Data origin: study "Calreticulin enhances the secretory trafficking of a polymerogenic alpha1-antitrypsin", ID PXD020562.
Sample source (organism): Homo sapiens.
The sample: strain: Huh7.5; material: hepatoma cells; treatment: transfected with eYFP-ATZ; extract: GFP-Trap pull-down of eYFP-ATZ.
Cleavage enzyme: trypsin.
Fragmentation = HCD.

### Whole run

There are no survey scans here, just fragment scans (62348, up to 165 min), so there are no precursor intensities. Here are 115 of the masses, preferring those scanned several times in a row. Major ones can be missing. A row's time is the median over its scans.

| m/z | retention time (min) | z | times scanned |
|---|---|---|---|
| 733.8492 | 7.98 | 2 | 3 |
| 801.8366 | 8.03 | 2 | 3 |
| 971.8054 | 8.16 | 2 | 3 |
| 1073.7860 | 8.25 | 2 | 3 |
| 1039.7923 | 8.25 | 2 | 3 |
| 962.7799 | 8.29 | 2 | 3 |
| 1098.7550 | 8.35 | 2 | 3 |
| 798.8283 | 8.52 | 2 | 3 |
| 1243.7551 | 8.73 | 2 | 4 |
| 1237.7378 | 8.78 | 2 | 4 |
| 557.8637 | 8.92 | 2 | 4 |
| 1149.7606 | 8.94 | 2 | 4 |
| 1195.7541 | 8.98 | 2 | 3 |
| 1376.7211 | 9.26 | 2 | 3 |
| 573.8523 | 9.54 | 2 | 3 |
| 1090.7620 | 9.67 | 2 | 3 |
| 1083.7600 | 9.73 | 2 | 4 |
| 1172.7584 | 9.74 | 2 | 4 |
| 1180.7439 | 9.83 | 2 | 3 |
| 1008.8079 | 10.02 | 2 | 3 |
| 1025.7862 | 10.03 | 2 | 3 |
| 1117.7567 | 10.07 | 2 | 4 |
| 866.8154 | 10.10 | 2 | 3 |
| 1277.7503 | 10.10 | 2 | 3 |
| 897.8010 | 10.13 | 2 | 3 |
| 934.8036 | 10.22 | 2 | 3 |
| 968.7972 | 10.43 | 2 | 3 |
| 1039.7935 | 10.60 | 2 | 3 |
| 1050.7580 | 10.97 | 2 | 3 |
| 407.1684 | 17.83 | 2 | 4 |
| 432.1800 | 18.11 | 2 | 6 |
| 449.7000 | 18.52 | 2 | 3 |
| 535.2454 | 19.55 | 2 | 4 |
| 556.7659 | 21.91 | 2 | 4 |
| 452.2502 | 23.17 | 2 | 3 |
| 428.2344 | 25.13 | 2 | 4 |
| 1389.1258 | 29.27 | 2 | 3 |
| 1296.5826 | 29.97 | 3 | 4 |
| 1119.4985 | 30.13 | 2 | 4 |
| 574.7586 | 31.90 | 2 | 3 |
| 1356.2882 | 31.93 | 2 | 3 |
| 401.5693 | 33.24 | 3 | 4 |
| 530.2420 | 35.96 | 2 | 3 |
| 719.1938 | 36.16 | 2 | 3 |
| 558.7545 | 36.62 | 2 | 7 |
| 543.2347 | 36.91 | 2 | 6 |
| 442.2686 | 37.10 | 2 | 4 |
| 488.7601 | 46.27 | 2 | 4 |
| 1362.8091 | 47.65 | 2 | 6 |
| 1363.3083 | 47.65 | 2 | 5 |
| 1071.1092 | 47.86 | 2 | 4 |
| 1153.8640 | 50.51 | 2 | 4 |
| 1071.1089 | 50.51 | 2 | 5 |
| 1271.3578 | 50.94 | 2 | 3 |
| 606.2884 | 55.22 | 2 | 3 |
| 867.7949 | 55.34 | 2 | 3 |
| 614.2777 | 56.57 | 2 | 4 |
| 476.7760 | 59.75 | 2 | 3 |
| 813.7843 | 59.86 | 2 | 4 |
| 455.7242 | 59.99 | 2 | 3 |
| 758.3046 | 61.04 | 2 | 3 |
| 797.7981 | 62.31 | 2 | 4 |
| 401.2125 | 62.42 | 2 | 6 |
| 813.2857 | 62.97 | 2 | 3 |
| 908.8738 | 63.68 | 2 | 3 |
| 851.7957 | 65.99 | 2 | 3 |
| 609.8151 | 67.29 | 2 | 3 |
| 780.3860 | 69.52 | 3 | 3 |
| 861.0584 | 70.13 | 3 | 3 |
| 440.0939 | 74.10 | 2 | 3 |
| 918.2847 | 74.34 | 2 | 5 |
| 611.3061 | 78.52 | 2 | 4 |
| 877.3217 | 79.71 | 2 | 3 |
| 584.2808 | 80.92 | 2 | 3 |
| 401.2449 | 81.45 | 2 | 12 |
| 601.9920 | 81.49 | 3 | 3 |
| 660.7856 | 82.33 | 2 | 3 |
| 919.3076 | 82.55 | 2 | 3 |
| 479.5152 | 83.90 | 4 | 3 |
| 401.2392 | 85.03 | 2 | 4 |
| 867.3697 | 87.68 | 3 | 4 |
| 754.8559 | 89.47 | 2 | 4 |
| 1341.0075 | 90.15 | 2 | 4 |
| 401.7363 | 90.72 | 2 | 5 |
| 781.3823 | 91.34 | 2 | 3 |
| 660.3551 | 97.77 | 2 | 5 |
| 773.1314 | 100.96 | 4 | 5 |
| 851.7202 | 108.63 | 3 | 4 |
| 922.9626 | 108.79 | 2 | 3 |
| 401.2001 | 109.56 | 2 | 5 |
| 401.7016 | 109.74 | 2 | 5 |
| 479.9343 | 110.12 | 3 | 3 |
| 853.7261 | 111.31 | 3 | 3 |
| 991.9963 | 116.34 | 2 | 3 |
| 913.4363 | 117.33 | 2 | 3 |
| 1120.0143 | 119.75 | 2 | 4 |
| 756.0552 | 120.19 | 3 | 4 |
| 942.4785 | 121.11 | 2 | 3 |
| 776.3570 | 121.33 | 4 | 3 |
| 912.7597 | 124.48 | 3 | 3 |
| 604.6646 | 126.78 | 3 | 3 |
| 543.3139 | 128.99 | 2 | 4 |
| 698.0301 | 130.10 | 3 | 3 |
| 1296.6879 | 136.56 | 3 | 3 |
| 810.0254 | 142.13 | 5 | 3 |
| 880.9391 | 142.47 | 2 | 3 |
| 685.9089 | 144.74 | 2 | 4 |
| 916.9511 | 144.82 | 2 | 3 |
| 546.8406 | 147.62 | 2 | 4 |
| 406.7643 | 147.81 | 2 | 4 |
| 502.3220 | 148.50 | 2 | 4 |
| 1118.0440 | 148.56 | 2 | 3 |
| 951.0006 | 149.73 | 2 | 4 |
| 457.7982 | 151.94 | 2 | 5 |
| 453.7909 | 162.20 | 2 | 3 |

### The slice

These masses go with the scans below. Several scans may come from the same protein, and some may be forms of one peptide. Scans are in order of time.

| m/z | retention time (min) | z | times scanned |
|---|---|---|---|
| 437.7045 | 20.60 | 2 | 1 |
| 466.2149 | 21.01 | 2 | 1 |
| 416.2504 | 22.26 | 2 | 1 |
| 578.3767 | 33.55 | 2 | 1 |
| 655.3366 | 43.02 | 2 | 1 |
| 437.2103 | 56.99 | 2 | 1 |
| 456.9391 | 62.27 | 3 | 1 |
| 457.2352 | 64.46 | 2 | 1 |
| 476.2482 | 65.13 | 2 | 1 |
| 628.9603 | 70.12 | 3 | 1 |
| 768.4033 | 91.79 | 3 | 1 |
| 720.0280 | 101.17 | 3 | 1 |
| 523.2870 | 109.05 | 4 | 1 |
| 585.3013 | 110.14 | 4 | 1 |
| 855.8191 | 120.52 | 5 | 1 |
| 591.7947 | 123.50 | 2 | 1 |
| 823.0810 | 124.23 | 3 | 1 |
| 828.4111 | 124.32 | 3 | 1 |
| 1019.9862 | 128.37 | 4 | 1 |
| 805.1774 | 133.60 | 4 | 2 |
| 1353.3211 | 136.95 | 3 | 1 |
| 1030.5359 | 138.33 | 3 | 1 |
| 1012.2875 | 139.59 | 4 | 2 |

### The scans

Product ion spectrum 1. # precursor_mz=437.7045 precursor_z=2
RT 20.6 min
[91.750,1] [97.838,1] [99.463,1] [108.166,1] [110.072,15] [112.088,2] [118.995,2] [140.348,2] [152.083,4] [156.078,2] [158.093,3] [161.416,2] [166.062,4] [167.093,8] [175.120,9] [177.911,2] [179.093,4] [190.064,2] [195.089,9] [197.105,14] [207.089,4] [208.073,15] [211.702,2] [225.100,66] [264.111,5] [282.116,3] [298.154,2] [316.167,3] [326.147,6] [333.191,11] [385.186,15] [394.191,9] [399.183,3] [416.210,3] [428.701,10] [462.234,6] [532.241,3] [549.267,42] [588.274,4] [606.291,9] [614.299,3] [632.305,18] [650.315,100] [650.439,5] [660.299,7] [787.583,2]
Possible sequences:
#1 SHTSEGTR (99%)
From: Protein NDRG1 (NDRG1, Q92597)
Fragment assignments: 110.072 (H immonium); 112.088 (R-NH3 immonium); 158.093 (y(1)-NH3+); 175.120 (y(1)+); 197.105 (a(2)+); 207.089 (b(2)-H2O+); 225.100 (b(2)+); 298.154 (a(3)+); 316.167 (y(3)-NH3+); 326.147 (b(3)+); 333.191 (y(3)+); 385.186 (y(7)-H2O++); 394.191 (y(7)++); 428.701 (precursor-H2O++); 462.234 (y(4)+); 532.241 (y(5)-NH3+); 549.267 (y(5)+); 632.305 (y(6)-H2O+); 650.315 (y(6)+)

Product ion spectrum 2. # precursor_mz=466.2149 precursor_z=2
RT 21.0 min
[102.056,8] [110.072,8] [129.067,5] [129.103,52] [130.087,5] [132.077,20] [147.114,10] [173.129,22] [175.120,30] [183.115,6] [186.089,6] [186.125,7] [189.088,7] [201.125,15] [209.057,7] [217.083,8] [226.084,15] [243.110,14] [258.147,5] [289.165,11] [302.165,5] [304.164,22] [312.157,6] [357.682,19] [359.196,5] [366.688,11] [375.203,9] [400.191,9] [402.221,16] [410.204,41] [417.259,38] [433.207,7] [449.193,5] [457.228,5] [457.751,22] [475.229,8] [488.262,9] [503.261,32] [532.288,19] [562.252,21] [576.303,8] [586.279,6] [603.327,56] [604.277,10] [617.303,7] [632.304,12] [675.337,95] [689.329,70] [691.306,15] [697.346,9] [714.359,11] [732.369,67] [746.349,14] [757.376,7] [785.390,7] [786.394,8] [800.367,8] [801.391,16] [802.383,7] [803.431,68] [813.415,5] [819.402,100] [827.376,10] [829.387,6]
Possible sequences:
#1 NQGEGAAER (99%)
From: Acyl-CoA 6-desaturase (FADS2, O95864)
Fragment assignments: 102.056 (E immonium); 175.120 (y(1)+); 226.084 (b(2)-NH3+); 243.110 (b(2)+); 304.164 (y(2)+); 375.203 (y(3)+); 400.191 (y(8)-H2O++); 503.261 (y(5)+); 632.304 (y(6)+); 689.329 (y(7)+); 800.367 (y(8)-NH3+)

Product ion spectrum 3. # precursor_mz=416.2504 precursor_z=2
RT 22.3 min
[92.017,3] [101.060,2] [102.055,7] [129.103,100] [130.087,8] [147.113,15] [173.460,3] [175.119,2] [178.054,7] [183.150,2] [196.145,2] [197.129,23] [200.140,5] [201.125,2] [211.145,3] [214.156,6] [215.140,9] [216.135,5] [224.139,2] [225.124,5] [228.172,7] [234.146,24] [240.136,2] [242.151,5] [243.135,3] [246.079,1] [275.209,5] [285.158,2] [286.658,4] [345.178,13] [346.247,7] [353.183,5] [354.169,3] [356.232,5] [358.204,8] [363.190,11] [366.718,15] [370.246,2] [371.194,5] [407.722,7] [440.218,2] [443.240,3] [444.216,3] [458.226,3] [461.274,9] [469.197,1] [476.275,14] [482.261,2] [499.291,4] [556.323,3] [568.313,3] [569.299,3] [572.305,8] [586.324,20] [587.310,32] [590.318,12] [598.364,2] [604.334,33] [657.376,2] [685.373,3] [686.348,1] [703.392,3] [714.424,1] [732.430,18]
Possible sequences:
#1 VKQIESK (90%)
Fragment assignments: 102.055 (E immonium); 129.103 (y(1)-H2O+); 130.087 (y(1)-NH3+); 147.113 (y(1)+); 211.145 (b(2)-NH3+); 214.156 (internal QI-CO); 215.140 (internal IE-CO); 216.135 (y(2)-H2O+); 225.124 (internal IE-H2O); 228.172 (b(2)+); 234.146 (y(2)+); 242.151 (internal QI); 243.135 (internal IE); 345.178 (y(3)-H2O+); 353.183 (internal QIE-H2O); 356.232 (b(3)+); 358.204 (y(6)-NH3++); 363.190 (y(3)+); 366.718 (y(6)++); 370.246 (internal KQI); 371.194 (internal QIE); 458.226 (internal QIES); 476.275 (y(4)+); 499.291 (internal KQIE); 586.324 (y(5)-H2O+); 587.310 (y(5)-NH3+); 598.364 (b(5)+); 604.334 (y(5)+); 714.424 (y(6)-H2O+); 732.430 (y(6)+)

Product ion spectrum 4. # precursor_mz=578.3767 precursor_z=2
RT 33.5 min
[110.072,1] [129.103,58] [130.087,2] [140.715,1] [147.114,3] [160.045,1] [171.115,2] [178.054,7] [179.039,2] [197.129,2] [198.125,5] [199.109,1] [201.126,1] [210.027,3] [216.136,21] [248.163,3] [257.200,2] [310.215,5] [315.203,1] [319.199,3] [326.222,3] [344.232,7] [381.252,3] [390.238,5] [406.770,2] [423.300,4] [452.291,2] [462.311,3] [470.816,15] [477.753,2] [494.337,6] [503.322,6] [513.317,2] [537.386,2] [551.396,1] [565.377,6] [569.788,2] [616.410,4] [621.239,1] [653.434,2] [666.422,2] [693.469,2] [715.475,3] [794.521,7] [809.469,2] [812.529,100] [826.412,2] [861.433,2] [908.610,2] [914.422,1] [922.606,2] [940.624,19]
Possible sequences:
#1 SKKPVIIAATK (99%)
From: Rho GTPase-activating protein 5 (ARHGAP5, Q13017)
Fragment assignments: 129.103 (y(1)-H2O+); 130.087 (y(1)-NH3+); 147.114 (y(1)+); 197.129 (internal PV); 198.125 (b(2)-H2O+); 199.109 (b(2)-NH3+); 216.136 (b(2)+); 248.163 (y(2)+); 257.200 (internal KK); 310.215 (internal PVI); 319.199 (y(3)+); 326.222 (b(3)-H2O+); 344.232 (b(3)+); 390.238 (y(4)+); 406.770 (y(8)++); 423.300 (internal PVII); 470.816 (y(9)++); 494.337 (internal PVIIA); 503.322 (y(5)+); 565.377 (internal PVIIAA); 616.410 (y(6)+); 653.434 (b(6)+); 715.475 (y(7)+); 794.521 (y(8)-H2O+); 812.529 (y(8)+); 908.610 (b(9)+); 922.606 (y(9)-H2O+); 940.624 (y(9)+)

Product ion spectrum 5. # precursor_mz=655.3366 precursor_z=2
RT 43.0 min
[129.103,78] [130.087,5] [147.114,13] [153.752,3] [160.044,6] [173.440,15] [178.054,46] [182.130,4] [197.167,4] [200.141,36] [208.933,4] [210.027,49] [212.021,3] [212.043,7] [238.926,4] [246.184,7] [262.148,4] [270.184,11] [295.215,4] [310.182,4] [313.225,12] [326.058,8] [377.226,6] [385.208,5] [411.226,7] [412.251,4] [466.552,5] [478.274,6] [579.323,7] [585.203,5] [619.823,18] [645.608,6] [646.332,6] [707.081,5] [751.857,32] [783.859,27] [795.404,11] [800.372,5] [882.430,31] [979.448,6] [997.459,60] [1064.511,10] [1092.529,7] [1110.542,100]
Possible sequences:
#1 AKLDSSETTMVK (99%)
From: SUMO-activating enzyme subunit 1 (SAE1, Q9UBE0)
Fragment assignments: 129.103 (y(1)-H2O+); 130.087 (y(1)-NH3+); 147.114 (y(1)+); 182.130 (b(2)-H2O+); 200.141 (b(2)+); 246.184 (y(2)+); 295.215 (b(3)-H2O+); 313.225 (b(3)+); 377.226 (y(3)+); 411.226 (b(4)-NH3+); 478.274 (y(4)+); 579.323 (y(5)+); 619.823 (y(11)++); 646.332 (precursor-H2O++); 795.404 (y(7)+); 882.430 (y(8)+); 979.448 (y(9)-H2O+); 997.459 (y(9)+); 1064.511 (b(10)+); 1092.529 (y(10)-H2O+); 1110.542 (y(10)+)

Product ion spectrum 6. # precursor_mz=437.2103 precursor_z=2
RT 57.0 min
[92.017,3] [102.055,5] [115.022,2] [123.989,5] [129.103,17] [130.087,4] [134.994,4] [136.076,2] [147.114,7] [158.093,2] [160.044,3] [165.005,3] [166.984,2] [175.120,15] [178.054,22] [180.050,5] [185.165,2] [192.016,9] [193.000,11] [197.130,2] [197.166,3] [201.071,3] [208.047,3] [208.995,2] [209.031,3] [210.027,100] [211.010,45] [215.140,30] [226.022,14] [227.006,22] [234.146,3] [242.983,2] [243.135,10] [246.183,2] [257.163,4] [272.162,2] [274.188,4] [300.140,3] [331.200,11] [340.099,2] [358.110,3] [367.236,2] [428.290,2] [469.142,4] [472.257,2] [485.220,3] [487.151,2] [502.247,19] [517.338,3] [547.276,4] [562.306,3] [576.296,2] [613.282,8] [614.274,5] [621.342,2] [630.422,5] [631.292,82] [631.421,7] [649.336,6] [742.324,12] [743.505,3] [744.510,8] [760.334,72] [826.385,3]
Possible sequences:
#1 LEAHM(ox)EK (75%)
#2 anything else (25%)
From: Protein Hook homolog 1 (HOOK1, Q9UJC3), if the peptide is right
Fragment assignments: 102.055 (E immonium); 129.103 (y(1)-H2O+); 130.087 (y(1)-NH3+); 147.114 (y(1)+); 215.140 (a(2)+); 243.135 (b(2)+); 613.282 (y(5)-H2O+); 631.292 (y(5)+); 742.324 (y(6)-H2O+); 760.334 (y(6)+)

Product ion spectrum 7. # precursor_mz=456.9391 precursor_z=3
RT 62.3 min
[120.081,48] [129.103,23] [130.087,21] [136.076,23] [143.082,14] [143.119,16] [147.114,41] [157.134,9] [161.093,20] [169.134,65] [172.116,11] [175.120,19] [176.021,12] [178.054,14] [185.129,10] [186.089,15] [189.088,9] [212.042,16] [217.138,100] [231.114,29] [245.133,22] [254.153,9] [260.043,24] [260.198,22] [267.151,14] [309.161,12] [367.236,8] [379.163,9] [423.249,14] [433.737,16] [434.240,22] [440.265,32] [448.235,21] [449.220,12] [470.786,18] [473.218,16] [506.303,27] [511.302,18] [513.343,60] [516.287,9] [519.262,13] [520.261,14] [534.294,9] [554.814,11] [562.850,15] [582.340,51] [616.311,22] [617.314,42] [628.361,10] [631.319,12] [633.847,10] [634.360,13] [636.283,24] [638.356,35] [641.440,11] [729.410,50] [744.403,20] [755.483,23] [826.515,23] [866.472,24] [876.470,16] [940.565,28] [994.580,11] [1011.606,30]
Possible sequences:
#1 IMIANANKPGVLK (99%)
From: Calmegin (CLGN, O14967)
Fragment assignments: 129.103 (y(1)-H2O+); 130.087 (y(1)-NH3+); 147.114 (y(1)+); 217.138 (a(2)+); 245.133 (b(2)+); 254.153 (internal PGV); 260.198 (y(2)+); 367.236 (internal PGVL); 470.786 (y(9)++); 506.303 (y(10)++); 513.343 (y(5)+); 562.850 (y(11)++); 628.361 (y(12)++); 641.440 (y(6)+); 755.483 (y(7)+); 826.515 (y(8)+); 940.565 (y(9)+); 994.580 (y(10)-NH3+); 1011.606 (y(10)+)

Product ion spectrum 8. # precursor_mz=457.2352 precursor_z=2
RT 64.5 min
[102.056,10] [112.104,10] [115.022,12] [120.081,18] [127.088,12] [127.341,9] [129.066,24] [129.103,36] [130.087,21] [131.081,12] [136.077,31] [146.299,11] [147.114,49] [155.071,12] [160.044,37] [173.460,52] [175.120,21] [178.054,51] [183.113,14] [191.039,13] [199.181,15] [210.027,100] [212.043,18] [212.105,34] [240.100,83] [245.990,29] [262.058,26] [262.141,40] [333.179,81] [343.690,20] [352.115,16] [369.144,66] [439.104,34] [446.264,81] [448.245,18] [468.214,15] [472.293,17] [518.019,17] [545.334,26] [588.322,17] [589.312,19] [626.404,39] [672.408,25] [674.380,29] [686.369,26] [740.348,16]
Possible sequences:
#1 (pyro)-QQEVIADK (99%)
From: Cytoplasmic dynein 1 heavy chain 1 (DYNC1H1, Q14204)
Fragment assignments: 102.056 (E immonium); 129.103 (y(1)-H2O+); 130.087 (y(1)-NH3+); 147.114 (y(1)+); 212.105 (a(2)+); 240.100 (b(2)+); 262.141 (y(2)+); 333.179 (y(3)+); 352.115 (b(3)-NH3+); 369.144 (b(3)+); 446.264 (y(4)+); 468.214 (b(4)+); 545.334 (y(5)+); 674.380 (y(6)+)

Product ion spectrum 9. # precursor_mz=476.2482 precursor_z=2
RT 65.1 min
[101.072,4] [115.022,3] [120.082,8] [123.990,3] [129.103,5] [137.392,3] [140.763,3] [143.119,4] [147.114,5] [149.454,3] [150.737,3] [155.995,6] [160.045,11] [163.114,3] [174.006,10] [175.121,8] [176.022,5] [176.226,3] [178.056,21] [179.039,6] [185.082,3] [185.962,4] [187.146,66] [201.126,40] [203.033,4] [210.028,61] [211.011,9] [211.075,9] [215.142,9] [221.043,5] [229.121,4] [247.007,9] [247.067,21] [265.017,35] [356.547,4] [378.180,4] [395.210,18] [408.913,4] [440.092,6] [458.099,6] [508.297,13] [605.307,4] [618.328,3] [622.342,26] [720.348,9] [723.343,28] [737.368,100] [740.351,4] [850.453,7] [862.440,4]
Possible sequences:
#1 TLDNLGYR (99%)
From: Gamma-adducin (ADD3, Q9UEY8)
Fragment assignments: 175.121 (y(1)+); 187.146 (a(2)+); 201.126 (internal LD-CO); 215.142 (b(2)+); 229.121 (internal LD); 378.180 (y(3)-NH3+); 395.210 (y(3)+); 508.297 (y(4)+); 605.307 (y(5)-NH3+); 622.342 (y(5)+); 720.348 (y(6)-NH3+); 737.368 (y(6)+); 850.453 (y(7)+)

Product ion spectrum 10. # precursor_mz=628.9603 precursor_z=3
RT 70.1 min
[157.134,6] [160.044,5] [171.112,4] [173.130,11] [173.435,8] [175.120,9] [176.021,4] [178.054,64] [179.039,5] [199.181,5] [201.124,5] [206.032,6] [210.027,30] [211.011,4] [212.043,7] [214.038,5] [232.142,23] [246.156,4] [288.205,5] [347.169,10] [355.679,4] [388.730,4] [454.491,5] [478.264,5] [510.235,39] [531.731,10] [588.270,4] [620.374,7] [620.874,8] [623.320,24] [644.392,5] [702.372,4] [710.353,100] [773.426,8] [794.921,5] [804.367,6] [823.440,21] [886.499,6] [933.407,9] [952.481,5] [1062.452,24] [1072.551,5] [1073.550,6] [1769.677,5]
Possible sequences:
#1 AKKDDMDEEISIYDGR (99%)
From: Calmegin (CLGN, O14967)
Fragment assignments: 173.130 (internal IS-CO); 175.120 (y(1)+); 201.124 (internal IS); 232.142 (y(2)+); 347.169 (y(3)+); 355.679 (y(6)++); 510.235 (y(4)+); 531.731 (b(9)++); 588.270 (b(10)++); 623.320 (y(5)+); 710.353 (y(6)+); 804.367 (b(7)+); 823.440 (y(7)+); 933.407 (b(8)+); 952.481 (y(8)+); 1062.452 (b(9)+)

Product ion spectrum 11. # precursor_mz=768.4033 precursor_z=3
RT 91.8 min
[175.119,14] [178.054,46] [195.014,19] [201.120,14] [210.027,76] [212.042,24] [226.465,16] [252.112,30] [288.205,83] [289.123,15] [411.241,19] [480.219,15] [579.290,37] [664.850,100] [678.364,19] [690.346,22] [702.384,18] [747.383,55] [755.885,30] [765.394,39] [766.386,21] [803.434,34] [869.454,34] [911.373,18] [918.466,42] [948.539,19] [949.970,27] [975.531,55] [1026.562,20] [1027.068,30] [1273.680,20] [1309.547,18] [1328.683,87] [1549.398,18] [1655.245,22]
Possible sequences:
#1 HNLDVVSPIPANKDLSEADLR (99%)
From: Rho GTPase-activating protein 5 (ARHGAP5, Q13017)
Fragment assignments: 175.119 (y(1)+); 252.112 (b(2)+); 288.205 (y(2)+); 480.219 (b(4)+); 579.290 (b(5)+); 664.850 (y(12)++); 678.364 (b(6)+); 690.346 (y(6)+); 747.383 (b(7)-H2O+); 765.394 (b(7)+); 803.434 (y(7)+); 918.466 (y(8)+); 975.531 (b(9)+); 1026.562 (y(19)++); 1027.068 (y(19)++ iso1); 1328.683 (y(12)+)

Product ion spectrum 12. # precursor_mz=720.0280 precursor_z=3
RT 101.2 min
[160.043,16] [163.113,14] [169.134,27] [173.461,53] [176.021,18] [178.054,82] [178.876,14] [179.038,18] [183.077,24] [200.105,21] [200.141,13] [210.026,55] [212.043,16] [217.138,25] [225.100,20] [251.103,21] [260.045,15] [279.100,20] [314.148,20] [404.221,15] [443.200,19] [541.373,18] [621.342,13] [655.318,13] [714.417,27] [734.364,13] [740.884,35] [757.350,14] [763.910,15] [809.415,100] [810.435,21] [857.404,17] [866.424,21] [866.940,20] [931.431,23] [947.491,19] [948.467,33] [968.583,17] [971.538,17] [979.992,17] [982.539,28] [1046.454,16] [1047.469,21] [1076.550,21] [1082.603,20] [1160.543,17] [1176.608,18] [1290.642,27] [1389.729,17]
Possible sequences:
#1 AQNLNPMVDVKVDTEDIEK (99%)
From: SUMO-activating enzyme subunit 1 (SAE1, Q9UBE0)
Fragment assignments: 183.077 (b(2)-NH3+); 200.105 (b(2)+); 314.148 (b(3)+); 443.200 (internal PMVD); 734.364 (y(6)+); 809.415 (y(14)++); 866.424 (y(15)++); 931.431 (y(8)-NH3+); 948.467 (y(8)+); 979.992 (y(17)++); 1076.550 (y(9)+); 1290.642 (y(11)+); 1389.729 (y(12)+)

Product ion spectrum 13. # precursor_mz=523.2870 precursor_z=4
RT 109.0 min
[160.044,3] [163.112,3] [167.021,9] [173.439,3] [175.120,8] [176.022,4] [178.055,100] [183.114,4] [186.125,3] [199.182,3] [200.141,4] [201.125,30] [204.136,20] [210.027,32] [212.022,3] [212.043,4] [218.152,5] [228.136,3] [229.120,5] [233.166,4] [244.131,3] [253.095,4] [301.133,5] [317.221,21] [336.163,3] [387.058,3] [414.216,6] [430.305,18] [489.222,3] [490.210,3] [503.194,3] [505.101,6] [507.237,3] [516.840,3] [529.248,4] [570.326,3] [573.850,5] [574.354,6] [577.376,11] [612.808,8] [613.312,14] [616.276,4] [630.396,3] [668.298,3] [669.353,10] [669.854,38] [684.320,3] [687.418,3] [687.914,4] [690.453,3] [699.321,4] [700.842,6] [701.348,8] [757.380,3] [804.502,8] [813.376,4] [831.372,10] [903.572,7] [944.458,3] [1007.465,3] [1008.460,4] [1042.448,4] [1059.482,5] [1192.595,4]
Possible sequences:
#1 LYHDSTNIDKVNLFILGK (99%)
From: Rho GTPase-activating protein 5 (ARHGAP5, Q13017)
Fragment assignments: 186.125 (y(2)-H2O+); 204.136 (y(2)+); 317.221 (y(3)+); 414.216 (b(3)+); 430.305 (y(4)+); 503.194 (internal YHDS); 529.248 (b(4)+); 573.850 (y(10)++); 574.354 (y(10)++ iso1); 577.376 (y(5)+); 616.276 (b(5)+); 630.396 (y(11)++); 687.418 (y(12)++); 690.453 (y(6)+); 699.321 (b(6)-H2O+); 700.842 (b(12)++); 701.348 (b(12)++ iso1); 757.380 (b(13)++); 804.502 (y(7)+); 831.372 (b(7)+); 903.572 (y(8)+); 944.458 (b(8)+); 1042.448 (b(9)-NH3+); 1059.482 (b(9)+)

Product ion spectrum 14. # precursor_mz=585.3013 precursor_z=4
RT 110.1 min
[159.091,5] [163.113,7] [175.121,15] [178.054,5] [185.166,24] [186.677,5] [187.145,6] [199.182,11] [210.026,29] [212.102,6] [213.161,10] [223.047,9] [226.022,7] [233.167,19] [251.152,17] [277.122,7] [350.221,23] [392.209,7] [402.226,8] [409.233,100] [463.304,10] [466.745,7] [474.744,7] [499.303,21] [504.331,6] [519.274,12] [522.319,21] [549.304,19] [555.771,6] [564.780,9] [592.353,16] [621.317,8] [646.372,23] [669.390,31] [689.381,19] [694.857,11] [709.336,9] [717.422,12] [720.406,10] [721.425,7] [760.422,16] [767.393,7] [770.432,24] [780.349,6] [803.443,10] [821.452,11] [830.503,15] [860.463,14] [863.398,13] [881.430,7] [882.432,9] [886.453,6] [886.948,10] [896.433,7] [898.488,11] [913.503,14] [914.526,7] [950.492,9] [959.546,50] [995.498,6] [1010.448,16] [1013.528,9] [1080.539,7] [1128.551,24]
Possible sequences:
#1 IHVIEQTEFIDDQTFLPHR (99%)
From: Rho GTPase-activating protein 5 (ARHGAP5, Q13017)
Fragment assignments: 175.121 (y(1)+); 185.166 (internal VI-CO); 213.161 (internal VI); 251.152 (b(2)+); 277.122 (internal EF); 350.221 (b(3)+); 392.209 (y(3)-NH3+); 402.226 (b(7)-H2O++); 409.233 (y(3)+); 463.304 (b(4)+); 466.745 (b(8)-H2O++); 522.319 (y(4)+); 555.771 (y(9)-H2O++); 564.780 (y(9)++); 592.353 (b(5)+); 621.317 (y(10)++); 669.390 (y(5)+); 694.857 (y(11)++); 720.406 (b(6)+); 770.432 (y(6)+); 803.443 (b(7)-H2O+); 821.452 (b(7)+); 898.488 (y(7)+); 950.492 (b(8)+); 995.498 (y(8)-H2O+); 1013.528 (y(8)+); 1080.539 (b(9)-NH3+); 1128.551 (y(9)+)

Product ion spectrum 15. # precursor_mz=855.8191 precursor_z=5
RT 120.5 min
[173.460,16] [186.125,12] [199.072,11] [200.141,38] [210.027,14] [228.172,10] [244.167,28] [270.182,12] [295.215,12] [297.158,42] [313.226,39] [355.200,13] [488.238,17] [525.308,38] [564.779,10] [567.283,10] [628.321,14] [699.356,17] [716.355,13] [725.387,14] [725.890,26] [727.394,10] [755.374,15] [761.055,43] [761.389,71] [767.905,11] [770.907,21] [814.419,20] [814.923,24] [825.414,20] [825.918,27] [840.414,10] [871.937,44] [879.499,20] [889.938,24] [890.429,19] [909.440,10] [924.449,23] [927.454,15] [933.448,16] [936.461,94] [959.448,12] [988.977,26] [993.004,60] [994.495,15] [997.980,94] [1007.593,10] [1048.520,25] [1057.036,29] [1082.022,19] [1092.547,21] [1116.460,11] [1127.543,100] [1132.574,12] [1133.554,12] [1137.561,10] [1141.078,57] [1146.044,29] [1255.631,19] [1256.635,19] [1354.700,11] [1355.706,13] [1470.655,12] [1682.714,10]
Possible sequences:
#1 AKIPDPSAVKPEDWDESEPAQIEDSSVVKPAGWLDDEPK (99%)
From: Calmegin (CLGN, O14967)
Fragment assignments: 200.141 (b(2)+); 228.172 (internal VK); 244.167 (y(2)+); 295.215 (b(3)-H2O+); 297.158 (internal PAQ); 313.226 (b(3)+); 355.200 (b(7)++); 488.238 (y(4)+); 525.308 (b(5)+); 567.283 (internal PDPSAV); 628.321 (y(11)++); 716.355 (y(6)+); 727.394 (y(13)++); 761.055 (y(21)+++); 761.389 (y(21)+++ iso1); 767.905 (b(14)++); 770.907 (y(14)++); 814.419 (y(15)++); 814.923 (y(15)++ iso1); 825.414 (b(15)++); 825.918 (b(15)++ iso1); 871.937 (y(16)++); 879.499 (b(9)+); 889.938 (b(16)++); 924.449 (b(17)-H2O++); 927.454 (y(17)-H2O++); 933.448 (b(17)++); 936.461 (y(17)++); 959.448 (y(8)+); 988.977 (b(18)-H2O++); 993.004 (y(18)++); 997.980 (b(18)++); 1007.593 (b(10)+); 1048.520 (y(19)-NH3++); 1057.036 (y(19)++); 1082.022 (b(20)++); 1092.547 (y(20)++); 1127.543 (y(10)+); 1132.574 (y(21)-NH3++); 1141.078 (y(21)++); 1146.044 (b(21)++); 1255.631 (y(11)+); 1256.635 (y(11)+ iso1); 1354.700 (y(12)+); 1355.706 (y(12)+ iso1)

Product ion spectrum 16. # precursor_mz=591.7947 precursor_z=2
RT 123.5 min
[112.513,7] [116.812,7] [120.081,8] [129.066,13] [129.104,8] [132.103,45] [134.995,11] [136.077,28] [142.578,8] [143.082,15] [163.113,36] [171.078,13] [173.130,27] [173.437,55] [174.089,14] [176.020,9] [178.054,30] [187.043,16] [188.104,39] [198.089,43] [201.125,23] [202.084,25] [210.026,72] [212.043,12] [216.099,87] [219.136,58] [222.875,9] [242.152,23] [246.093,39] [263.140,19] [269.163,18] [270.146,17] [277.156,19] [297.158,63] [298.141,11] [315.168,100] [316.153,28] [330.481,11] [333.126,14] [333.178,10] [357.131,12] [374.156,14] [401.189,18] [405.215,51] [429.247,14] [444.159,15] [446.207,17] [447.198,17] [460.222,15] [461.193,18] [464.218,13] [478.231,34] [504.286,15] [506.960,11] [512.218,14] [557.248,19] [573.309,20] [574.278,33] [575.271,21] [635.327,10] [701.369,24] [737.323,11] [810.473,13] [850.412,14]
Possible sequences:
#1 NTVYLQMNSL (99%)
From: Immunoglobulin alpha-2 heavy chain (P0DOX2)
Fragment assignments: 132.103 (y(1)+); 136.077 (Y immonium); 174.089 (internal NS-CO); 188.104 (a(2)+); 198.089 (b(2)-H2O+); 201.125 (y(2)-H2O+); 202.084 (internal NS); 216.099 (b(2)+); 219.136 (y(2)+); 242.152 (internal LQ); 246.093 (internal MN); 263.140 (internal VY); 277.156 (internal YL); 297.158 (b(3)-H2O+); 298.141 (b(3)-NH3+); 315.168 (b(3)+); 316.153 (y(3)-NH3+); 333.126 (internal MNS); 333.178 (y(3)+); 405.215 (internal YLQ); 446.207 (y(4)-H2O+); 447.198 (y(4)-NH3+); 460.222 (b(4)-H2O+); 464.218 (y(4)+); 478.231 (b(4)+); 504.286 (internal VYLQ); 573.309 (b(5)-H2O+); 701.369 (b(6)-H2O+); 850.412 (b(7)+)

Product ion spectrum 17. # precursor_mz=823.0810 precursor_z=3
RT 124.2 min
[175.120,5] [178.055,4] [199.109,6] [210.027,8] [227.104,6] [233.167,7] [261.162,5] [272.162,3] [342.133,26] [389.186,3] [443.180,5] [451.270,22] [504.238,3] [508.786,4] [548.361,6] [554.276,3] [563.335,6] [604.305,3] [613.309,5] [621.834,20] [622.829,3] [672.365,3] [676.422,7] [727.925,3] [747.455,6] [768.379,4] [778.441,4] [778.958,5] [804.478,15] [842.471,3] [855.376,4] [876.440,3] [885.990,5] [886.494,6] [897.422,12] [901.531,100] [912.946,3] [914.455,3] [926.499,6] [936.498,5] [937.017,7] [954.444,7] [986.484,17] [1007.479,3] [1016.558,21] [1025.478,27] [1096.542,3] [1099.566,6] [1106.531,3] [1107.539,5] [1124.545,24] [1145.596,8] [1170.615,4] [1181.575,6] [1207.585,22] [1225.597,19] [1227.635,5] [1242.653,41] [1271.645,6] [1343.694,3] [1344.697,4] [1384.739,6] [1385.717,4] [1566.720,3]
Possible sequences:
#1 GLTMLDHEQVTPEDPGAQFLIR (99%)
From: SUMO-activating enzyme subunit 1 (SAE1, Q9UBE0)
Fragment assignments: 175.120 (y(1)+); 199.109 (internal TP); 227.104 (internal PE); 233.167 (internal FL-CO); 261.162 (internal FL); 272.162 (b(3)+); 342.133 (internal PED); 443.180 (internal TPED); 451.270 (y(8)++); 504.238 (b(9)-H2O++); 508.786 (y(9)++); 548.361 (y(4)+); 604.305 (b(11)-H2O++); 613.309 (b(11)++); 621.834 (y(11)++); 672.365 (y(12)++); 676.422 (y(5)+); 747.455 (y(6)+); 768.379 (b(7)+); 804.478 (y(7)+); 897.422 (b(8)+); 901.531 (y(8)+); 1007.479 (b(9)-H2O+); 1016.558 (y(9)+); 1025.478 (b(9)+); 1106.531 (b(10)-H2O+); 1124.545 (b(10)+); 1145.596 (y(10)+); 1207.585 (b(11)-H2O+); 1225.597 (b(11)+); 1242.653 (y(11)+); 1343.694 (y(12)+); 1344.697 (y(12)+ iso1); 1566.720 (b(14)+)

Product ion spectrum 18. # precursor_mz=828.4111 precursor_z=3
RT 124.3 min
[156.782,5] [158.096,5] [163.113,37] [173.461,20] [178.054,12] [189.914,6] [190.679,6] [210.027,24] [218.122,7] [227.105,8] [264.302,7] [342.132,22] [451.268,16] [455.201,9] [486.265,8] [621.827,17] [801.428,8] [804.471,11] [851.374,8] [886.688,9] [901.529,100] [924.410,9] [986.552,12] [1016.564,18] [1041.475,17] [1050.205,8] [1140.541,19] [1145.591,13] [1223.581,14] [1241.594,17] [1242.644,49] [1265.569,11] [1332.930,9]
Relative to scan 17, this peptide measures about 15.99 Da heavier. The peaks in common include scan 17's y(7)+, y(8)+, y(8)++, y(9)+, y(10)+, y(11)+ and y(11)++. Moved by the same mass: that scan's b(9)+ to 1041.475, b(10)+ to 1140.541, b(11)+ to 1241.594.
Possible sequences:
#1 GLTM(ox)LDHEQVTPEDPGAQFLIR (90%)
From: SUMO-activating enzyme subunit 1 (SAE1, Q9UBE0)
Fragment assignments: 227.105 (internal PE); 342.132 (internal PED); 451.268 (y(8)++); 621.827 (y(11)++); 804.471 (y(7)+); 901.529 (y(8)+); 1016.564 (y(9)+); 1041.475 (b(9)+); 1140.541 (b(10)+); 1145.591 (y(10)+); 1223.581 (b(11)-H2O+); 1241.594 (b(11)+); 1242.644 (y(11)+)

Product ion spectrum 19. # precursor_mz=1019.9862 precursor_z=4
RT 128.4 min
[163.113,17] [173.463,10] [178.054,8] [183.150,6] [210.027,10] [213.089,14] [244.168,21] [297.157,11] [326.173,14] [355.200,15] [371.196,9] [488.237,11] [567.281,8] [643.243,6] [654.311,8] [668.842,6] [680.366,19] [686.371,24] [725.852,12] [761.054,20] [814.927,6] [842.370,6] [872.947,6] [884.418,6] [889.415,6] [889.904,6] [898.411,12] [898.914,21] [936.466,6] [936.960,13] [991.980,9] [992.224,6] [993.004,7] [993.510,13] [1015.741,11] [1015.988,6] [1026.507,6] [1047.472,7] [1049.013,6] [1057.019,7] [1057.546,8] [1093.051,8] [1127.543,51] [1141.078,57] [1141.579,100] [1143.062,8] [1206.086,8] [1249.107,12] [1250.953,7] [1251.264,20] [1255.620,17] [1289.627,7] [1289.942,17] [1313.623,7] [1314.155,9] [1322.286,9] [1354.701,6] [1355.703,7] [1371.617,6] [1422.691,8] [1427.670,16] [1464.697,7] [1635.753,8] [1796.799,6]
Possible sequences:
#1 IPDPSAVKPEDWDESEPAQIEDSSVVKPAGWLDDEPK isolated at M+1 (85%)
#2 anything else (15%)
From: Calmegin (CLGN, O14967)
Fragment assignments: 183.150 (a(2)+); 244.168 (y(2)+); 297.157 (internal PAQ); 326.173 (b(3)+); 355.200 (y(3)-H2O+); 371.196 (internal QIE); 488.237 (y(4)+); 567.281 (internal PDPSAV); 643.243 (internal PEDWD); 654.311 (internal PAQIED); 668.842 (y(12)-H2O++); 680.366 (b(7)+); 725.852 (b(13)++); 761.054 (y(21)+++); 884.418 (y(7)-H2O+); 889.415 (b(16)-H2O++); 889.904 (b(16)-NH3++); 898.411 (b(16)++); 898.914 (b(16)++ iso1); 936.466 (y(17)++); 936.960 (y(17)++ iso1); 993.004 (y(18)++); 993.510 (y(18)++ iso1); 1057.019 (y(19)++); 1127.543 (y(10)+); 1141.078 (y(21)++); 1141.579 (y(21)++ iso1); 1249.107 (y(23)++); 1250.953 (y(34)+++); 1255.620 (y(11)+); 1313.623 (y(24)++); 1354.701 (y(12)+); 1355.703 (y(12)+ iso1)

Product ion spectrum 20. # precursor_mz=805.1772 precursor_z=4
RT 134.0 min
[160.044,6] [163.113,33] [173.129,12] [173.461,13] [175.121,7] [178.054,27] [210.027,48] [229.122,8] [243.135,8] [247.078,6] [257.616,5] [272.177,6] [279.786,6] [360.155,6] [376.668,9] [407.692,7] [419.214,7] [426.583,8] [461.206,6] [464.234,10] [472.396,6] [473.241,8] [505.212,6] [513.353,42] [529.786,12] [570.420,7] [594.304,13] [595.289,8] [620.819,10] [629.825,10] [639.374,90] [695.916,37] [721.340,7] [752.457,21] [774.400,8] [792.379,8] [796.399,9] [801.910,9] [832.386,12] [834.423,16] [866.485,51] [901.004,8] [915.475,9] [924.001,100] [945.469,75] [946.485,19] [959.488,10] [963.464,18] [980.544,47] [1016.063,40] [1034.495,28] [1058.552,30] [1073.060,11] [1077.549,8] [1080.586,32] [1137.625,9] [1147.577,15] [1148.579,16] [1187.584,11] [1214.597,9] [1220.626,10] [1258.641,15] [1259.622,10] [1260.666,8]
Possible sequences: not identified

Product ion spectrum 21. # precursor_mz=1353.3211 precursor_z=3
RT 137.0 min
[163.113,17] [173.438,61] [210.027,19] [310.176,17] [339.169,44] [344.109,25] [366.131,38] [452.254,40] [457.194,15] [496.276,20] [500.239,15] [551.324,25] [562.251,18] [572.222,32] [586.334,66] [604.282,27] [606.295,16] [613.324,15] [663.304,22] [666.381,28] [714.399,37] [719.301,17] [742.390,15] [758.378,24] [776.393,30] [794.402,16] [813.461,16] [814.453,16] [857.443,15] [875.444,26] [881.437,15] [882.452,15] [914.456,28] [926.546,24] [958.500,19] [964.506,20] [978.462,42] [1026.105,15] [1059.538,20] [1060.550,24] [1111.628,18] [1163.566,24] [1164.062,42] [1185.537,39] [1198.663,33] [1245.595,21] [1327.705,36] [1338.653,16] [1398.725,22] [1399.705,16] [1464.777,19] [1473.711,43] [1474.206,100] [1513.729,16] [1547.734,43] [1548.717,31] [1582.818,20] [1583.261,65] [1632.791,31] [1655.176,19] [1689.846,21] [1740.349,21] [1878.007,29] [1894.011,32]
Possible sequences:
#1 YSDLTTLVAFPSSSVYPTKDEEN(deam)NPLETEYGLSVYK (50%)
#2 YSDLTTLVAFPSSSVYPTKDEENN(deam)PLETEYGLSVYK (35%)
#3 anything else (15%)
From: DNA replication licensing factor MCM3 (MCM3, P25205)
Fragment assignments (first sequence): 310.176 (y(2)+); 366.131 (b(3)+); 496.276 (y(4)+); 562.251 (b(5)-H2O+); 663.304 (b(6)-H2O+); 666.381 (y(6)+); 776.393 (b(7)-H2O+); 794.402 (b(7)+); 875.444 (b(8)-H2O+); 958.500 (y(8)+); 964.506 (b(9)+); 1059.538 (y(9)+); 1060.550 (y(9)+ iso1); 1164.062 (y(20)++); 1245.595 (y(21)++); 1338.653 (y(23)++); 1398.725 (y(12)+); 1474.206 (y(26)++); 1547.734 (y(27)++); 1583.261 (y(28)++); 1632.791 (y(29)++)

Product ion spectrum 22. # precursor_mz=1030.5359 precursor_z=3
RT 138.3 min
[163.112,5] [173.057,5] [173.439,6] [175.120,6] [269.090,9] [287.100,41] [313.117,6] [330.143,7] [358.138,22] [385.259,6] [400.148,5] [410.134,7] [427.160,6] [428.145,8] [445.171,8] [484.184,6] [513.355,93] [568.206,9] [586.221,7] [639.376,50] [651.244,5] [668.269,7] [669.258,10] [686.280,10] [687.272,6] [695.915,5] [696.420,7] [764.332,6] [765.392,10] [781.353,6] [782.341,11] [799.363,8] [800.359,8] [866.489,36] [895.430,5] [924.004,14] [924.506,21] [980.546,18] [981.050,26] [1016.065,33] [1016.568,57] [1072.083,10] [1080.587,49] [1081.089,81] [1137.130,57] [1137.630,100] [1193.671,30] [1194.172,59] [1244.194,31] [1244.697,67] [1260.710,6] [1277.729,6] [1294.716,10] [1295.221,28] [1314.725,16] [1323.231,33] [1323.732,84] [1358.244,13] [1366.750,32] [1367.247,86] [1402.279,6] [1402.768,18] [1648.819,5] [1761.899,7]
Possible sequences: not identified

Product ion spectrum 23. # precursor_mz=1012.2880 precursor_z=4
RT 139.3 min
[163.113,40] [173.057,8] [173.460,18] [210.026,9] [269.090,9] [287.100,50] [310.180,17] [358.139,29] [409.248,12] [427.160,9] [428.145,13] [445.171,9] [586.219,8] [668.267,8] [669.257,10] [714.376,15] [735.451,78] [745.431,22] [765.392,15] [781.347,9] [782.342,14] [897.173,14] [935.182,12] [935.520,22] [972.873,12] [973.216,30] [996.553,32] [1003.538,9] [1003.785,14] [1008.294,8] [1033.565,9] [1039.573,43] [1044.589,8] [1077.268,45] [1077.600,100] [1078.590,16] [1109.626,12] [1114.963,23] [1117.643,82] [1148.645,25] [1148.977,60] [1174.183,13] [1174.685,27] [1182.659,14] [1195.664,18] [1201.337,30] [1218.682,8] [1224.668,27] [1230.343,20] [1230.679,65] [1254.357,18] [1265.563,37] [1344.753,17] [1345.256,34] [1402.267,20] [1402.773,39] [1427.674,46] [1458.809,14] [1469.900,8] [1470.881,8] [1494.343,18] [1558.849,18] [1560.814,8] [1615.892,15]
Possible sequences: not identified

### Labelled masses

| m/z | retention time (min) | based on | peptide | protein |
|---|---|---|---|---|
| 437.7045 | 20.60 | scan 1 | SHTSEGTR | NDRG1 |
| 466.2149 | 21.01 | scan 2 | NQGEGAAER | FADS2 |
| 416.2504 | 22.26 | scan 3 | VKQIESK | - |
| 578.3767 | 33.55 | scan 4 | SKKPVIIAATK | ARHGAP5 |
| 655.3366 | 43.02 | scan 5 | AKLDSSETTMVK | SAE1 |
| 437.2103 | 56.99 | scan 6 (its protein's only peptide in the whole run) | LEAHM(ox)EK (uncertain) | HOOK1, if the peptide is right (rests on one peptide) |
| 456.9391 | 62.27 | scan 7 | IMIANANKPGVLK | CLGN |
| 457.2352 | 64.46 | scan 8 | (pyro)-QQEVIADK | DYNC1H1 |
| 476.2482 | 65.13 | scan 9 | TLDNLGYR | ADD3 |
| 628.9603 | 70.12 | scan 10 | AKKDDMDEEISIYDGR | CLGN |
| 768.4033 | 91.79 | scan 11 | HNLDVVSPIPANKDLSEADLR | ARHGAP5 |
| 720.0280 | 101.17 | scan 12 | AQNLNPMVDVKVDTEDIEK | SAE1 |
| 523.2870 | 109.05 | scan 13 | LYHDSTNIDKVNLFILGK | ARHGAP5 |
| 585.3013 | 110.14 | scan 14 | IHVIEQTEFIDDQTFLPHR | ARHGAP5 |
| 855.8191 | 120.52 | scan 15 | AKIPDPSAVKPEDWDESEPAQIEDSSVVKPAGWLDDEPK | CLGN |
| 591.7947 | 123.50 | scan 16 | NTVYLQMNSL | Immunoglobulin alpha-2 heavy chain (P0DOX2) |
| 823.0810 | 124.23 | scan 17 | GLTMLDHEQVTPEDPGAQFLIR | SAE1 |
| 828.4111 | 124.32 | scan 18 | GLTM(ox)LDHEQVTPEDPGAQFLIR | SAE1 |
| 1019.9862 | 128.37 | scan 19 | IPDPSAVKPEDWDESEPAQIEDSSVVKPAGWLDDEPK isolated at M+1 | CLGN |
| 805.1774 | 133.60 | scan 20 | unknown | - |
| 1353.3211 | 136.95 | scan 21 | YSDLTTLVAFPSSSVYPTKDEEN(deam)NPLETEYGLSVYK (site uncertain) | MCM3 |
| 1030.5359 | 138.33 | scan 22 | unknown | - |
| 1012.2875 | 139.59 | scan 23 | unknown | - |

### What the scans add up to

- Scans 4, 11, 13 and 14: 4 peptides of Rho GTPase-activating protein 5 (ARHGAP5, Q13017). These scans cover residues 90-108, 190-200, 586-603 and 759-779 of its 1502 residues.
- Scans 5, 12, 17 and 18: 3 peptides of SUMO-activating enzyme subunit 1 (SAE1, Q9UBE0). These scans cover residues 62-83, 99-117 and 197-208 of its 346 residues.
- Scans 7, 10, 15 and 19: 4 peptides of Calmegin (CLGN, O14967). These scans cover residues 79-94, 282-320 and 448-460 of its 610 residues.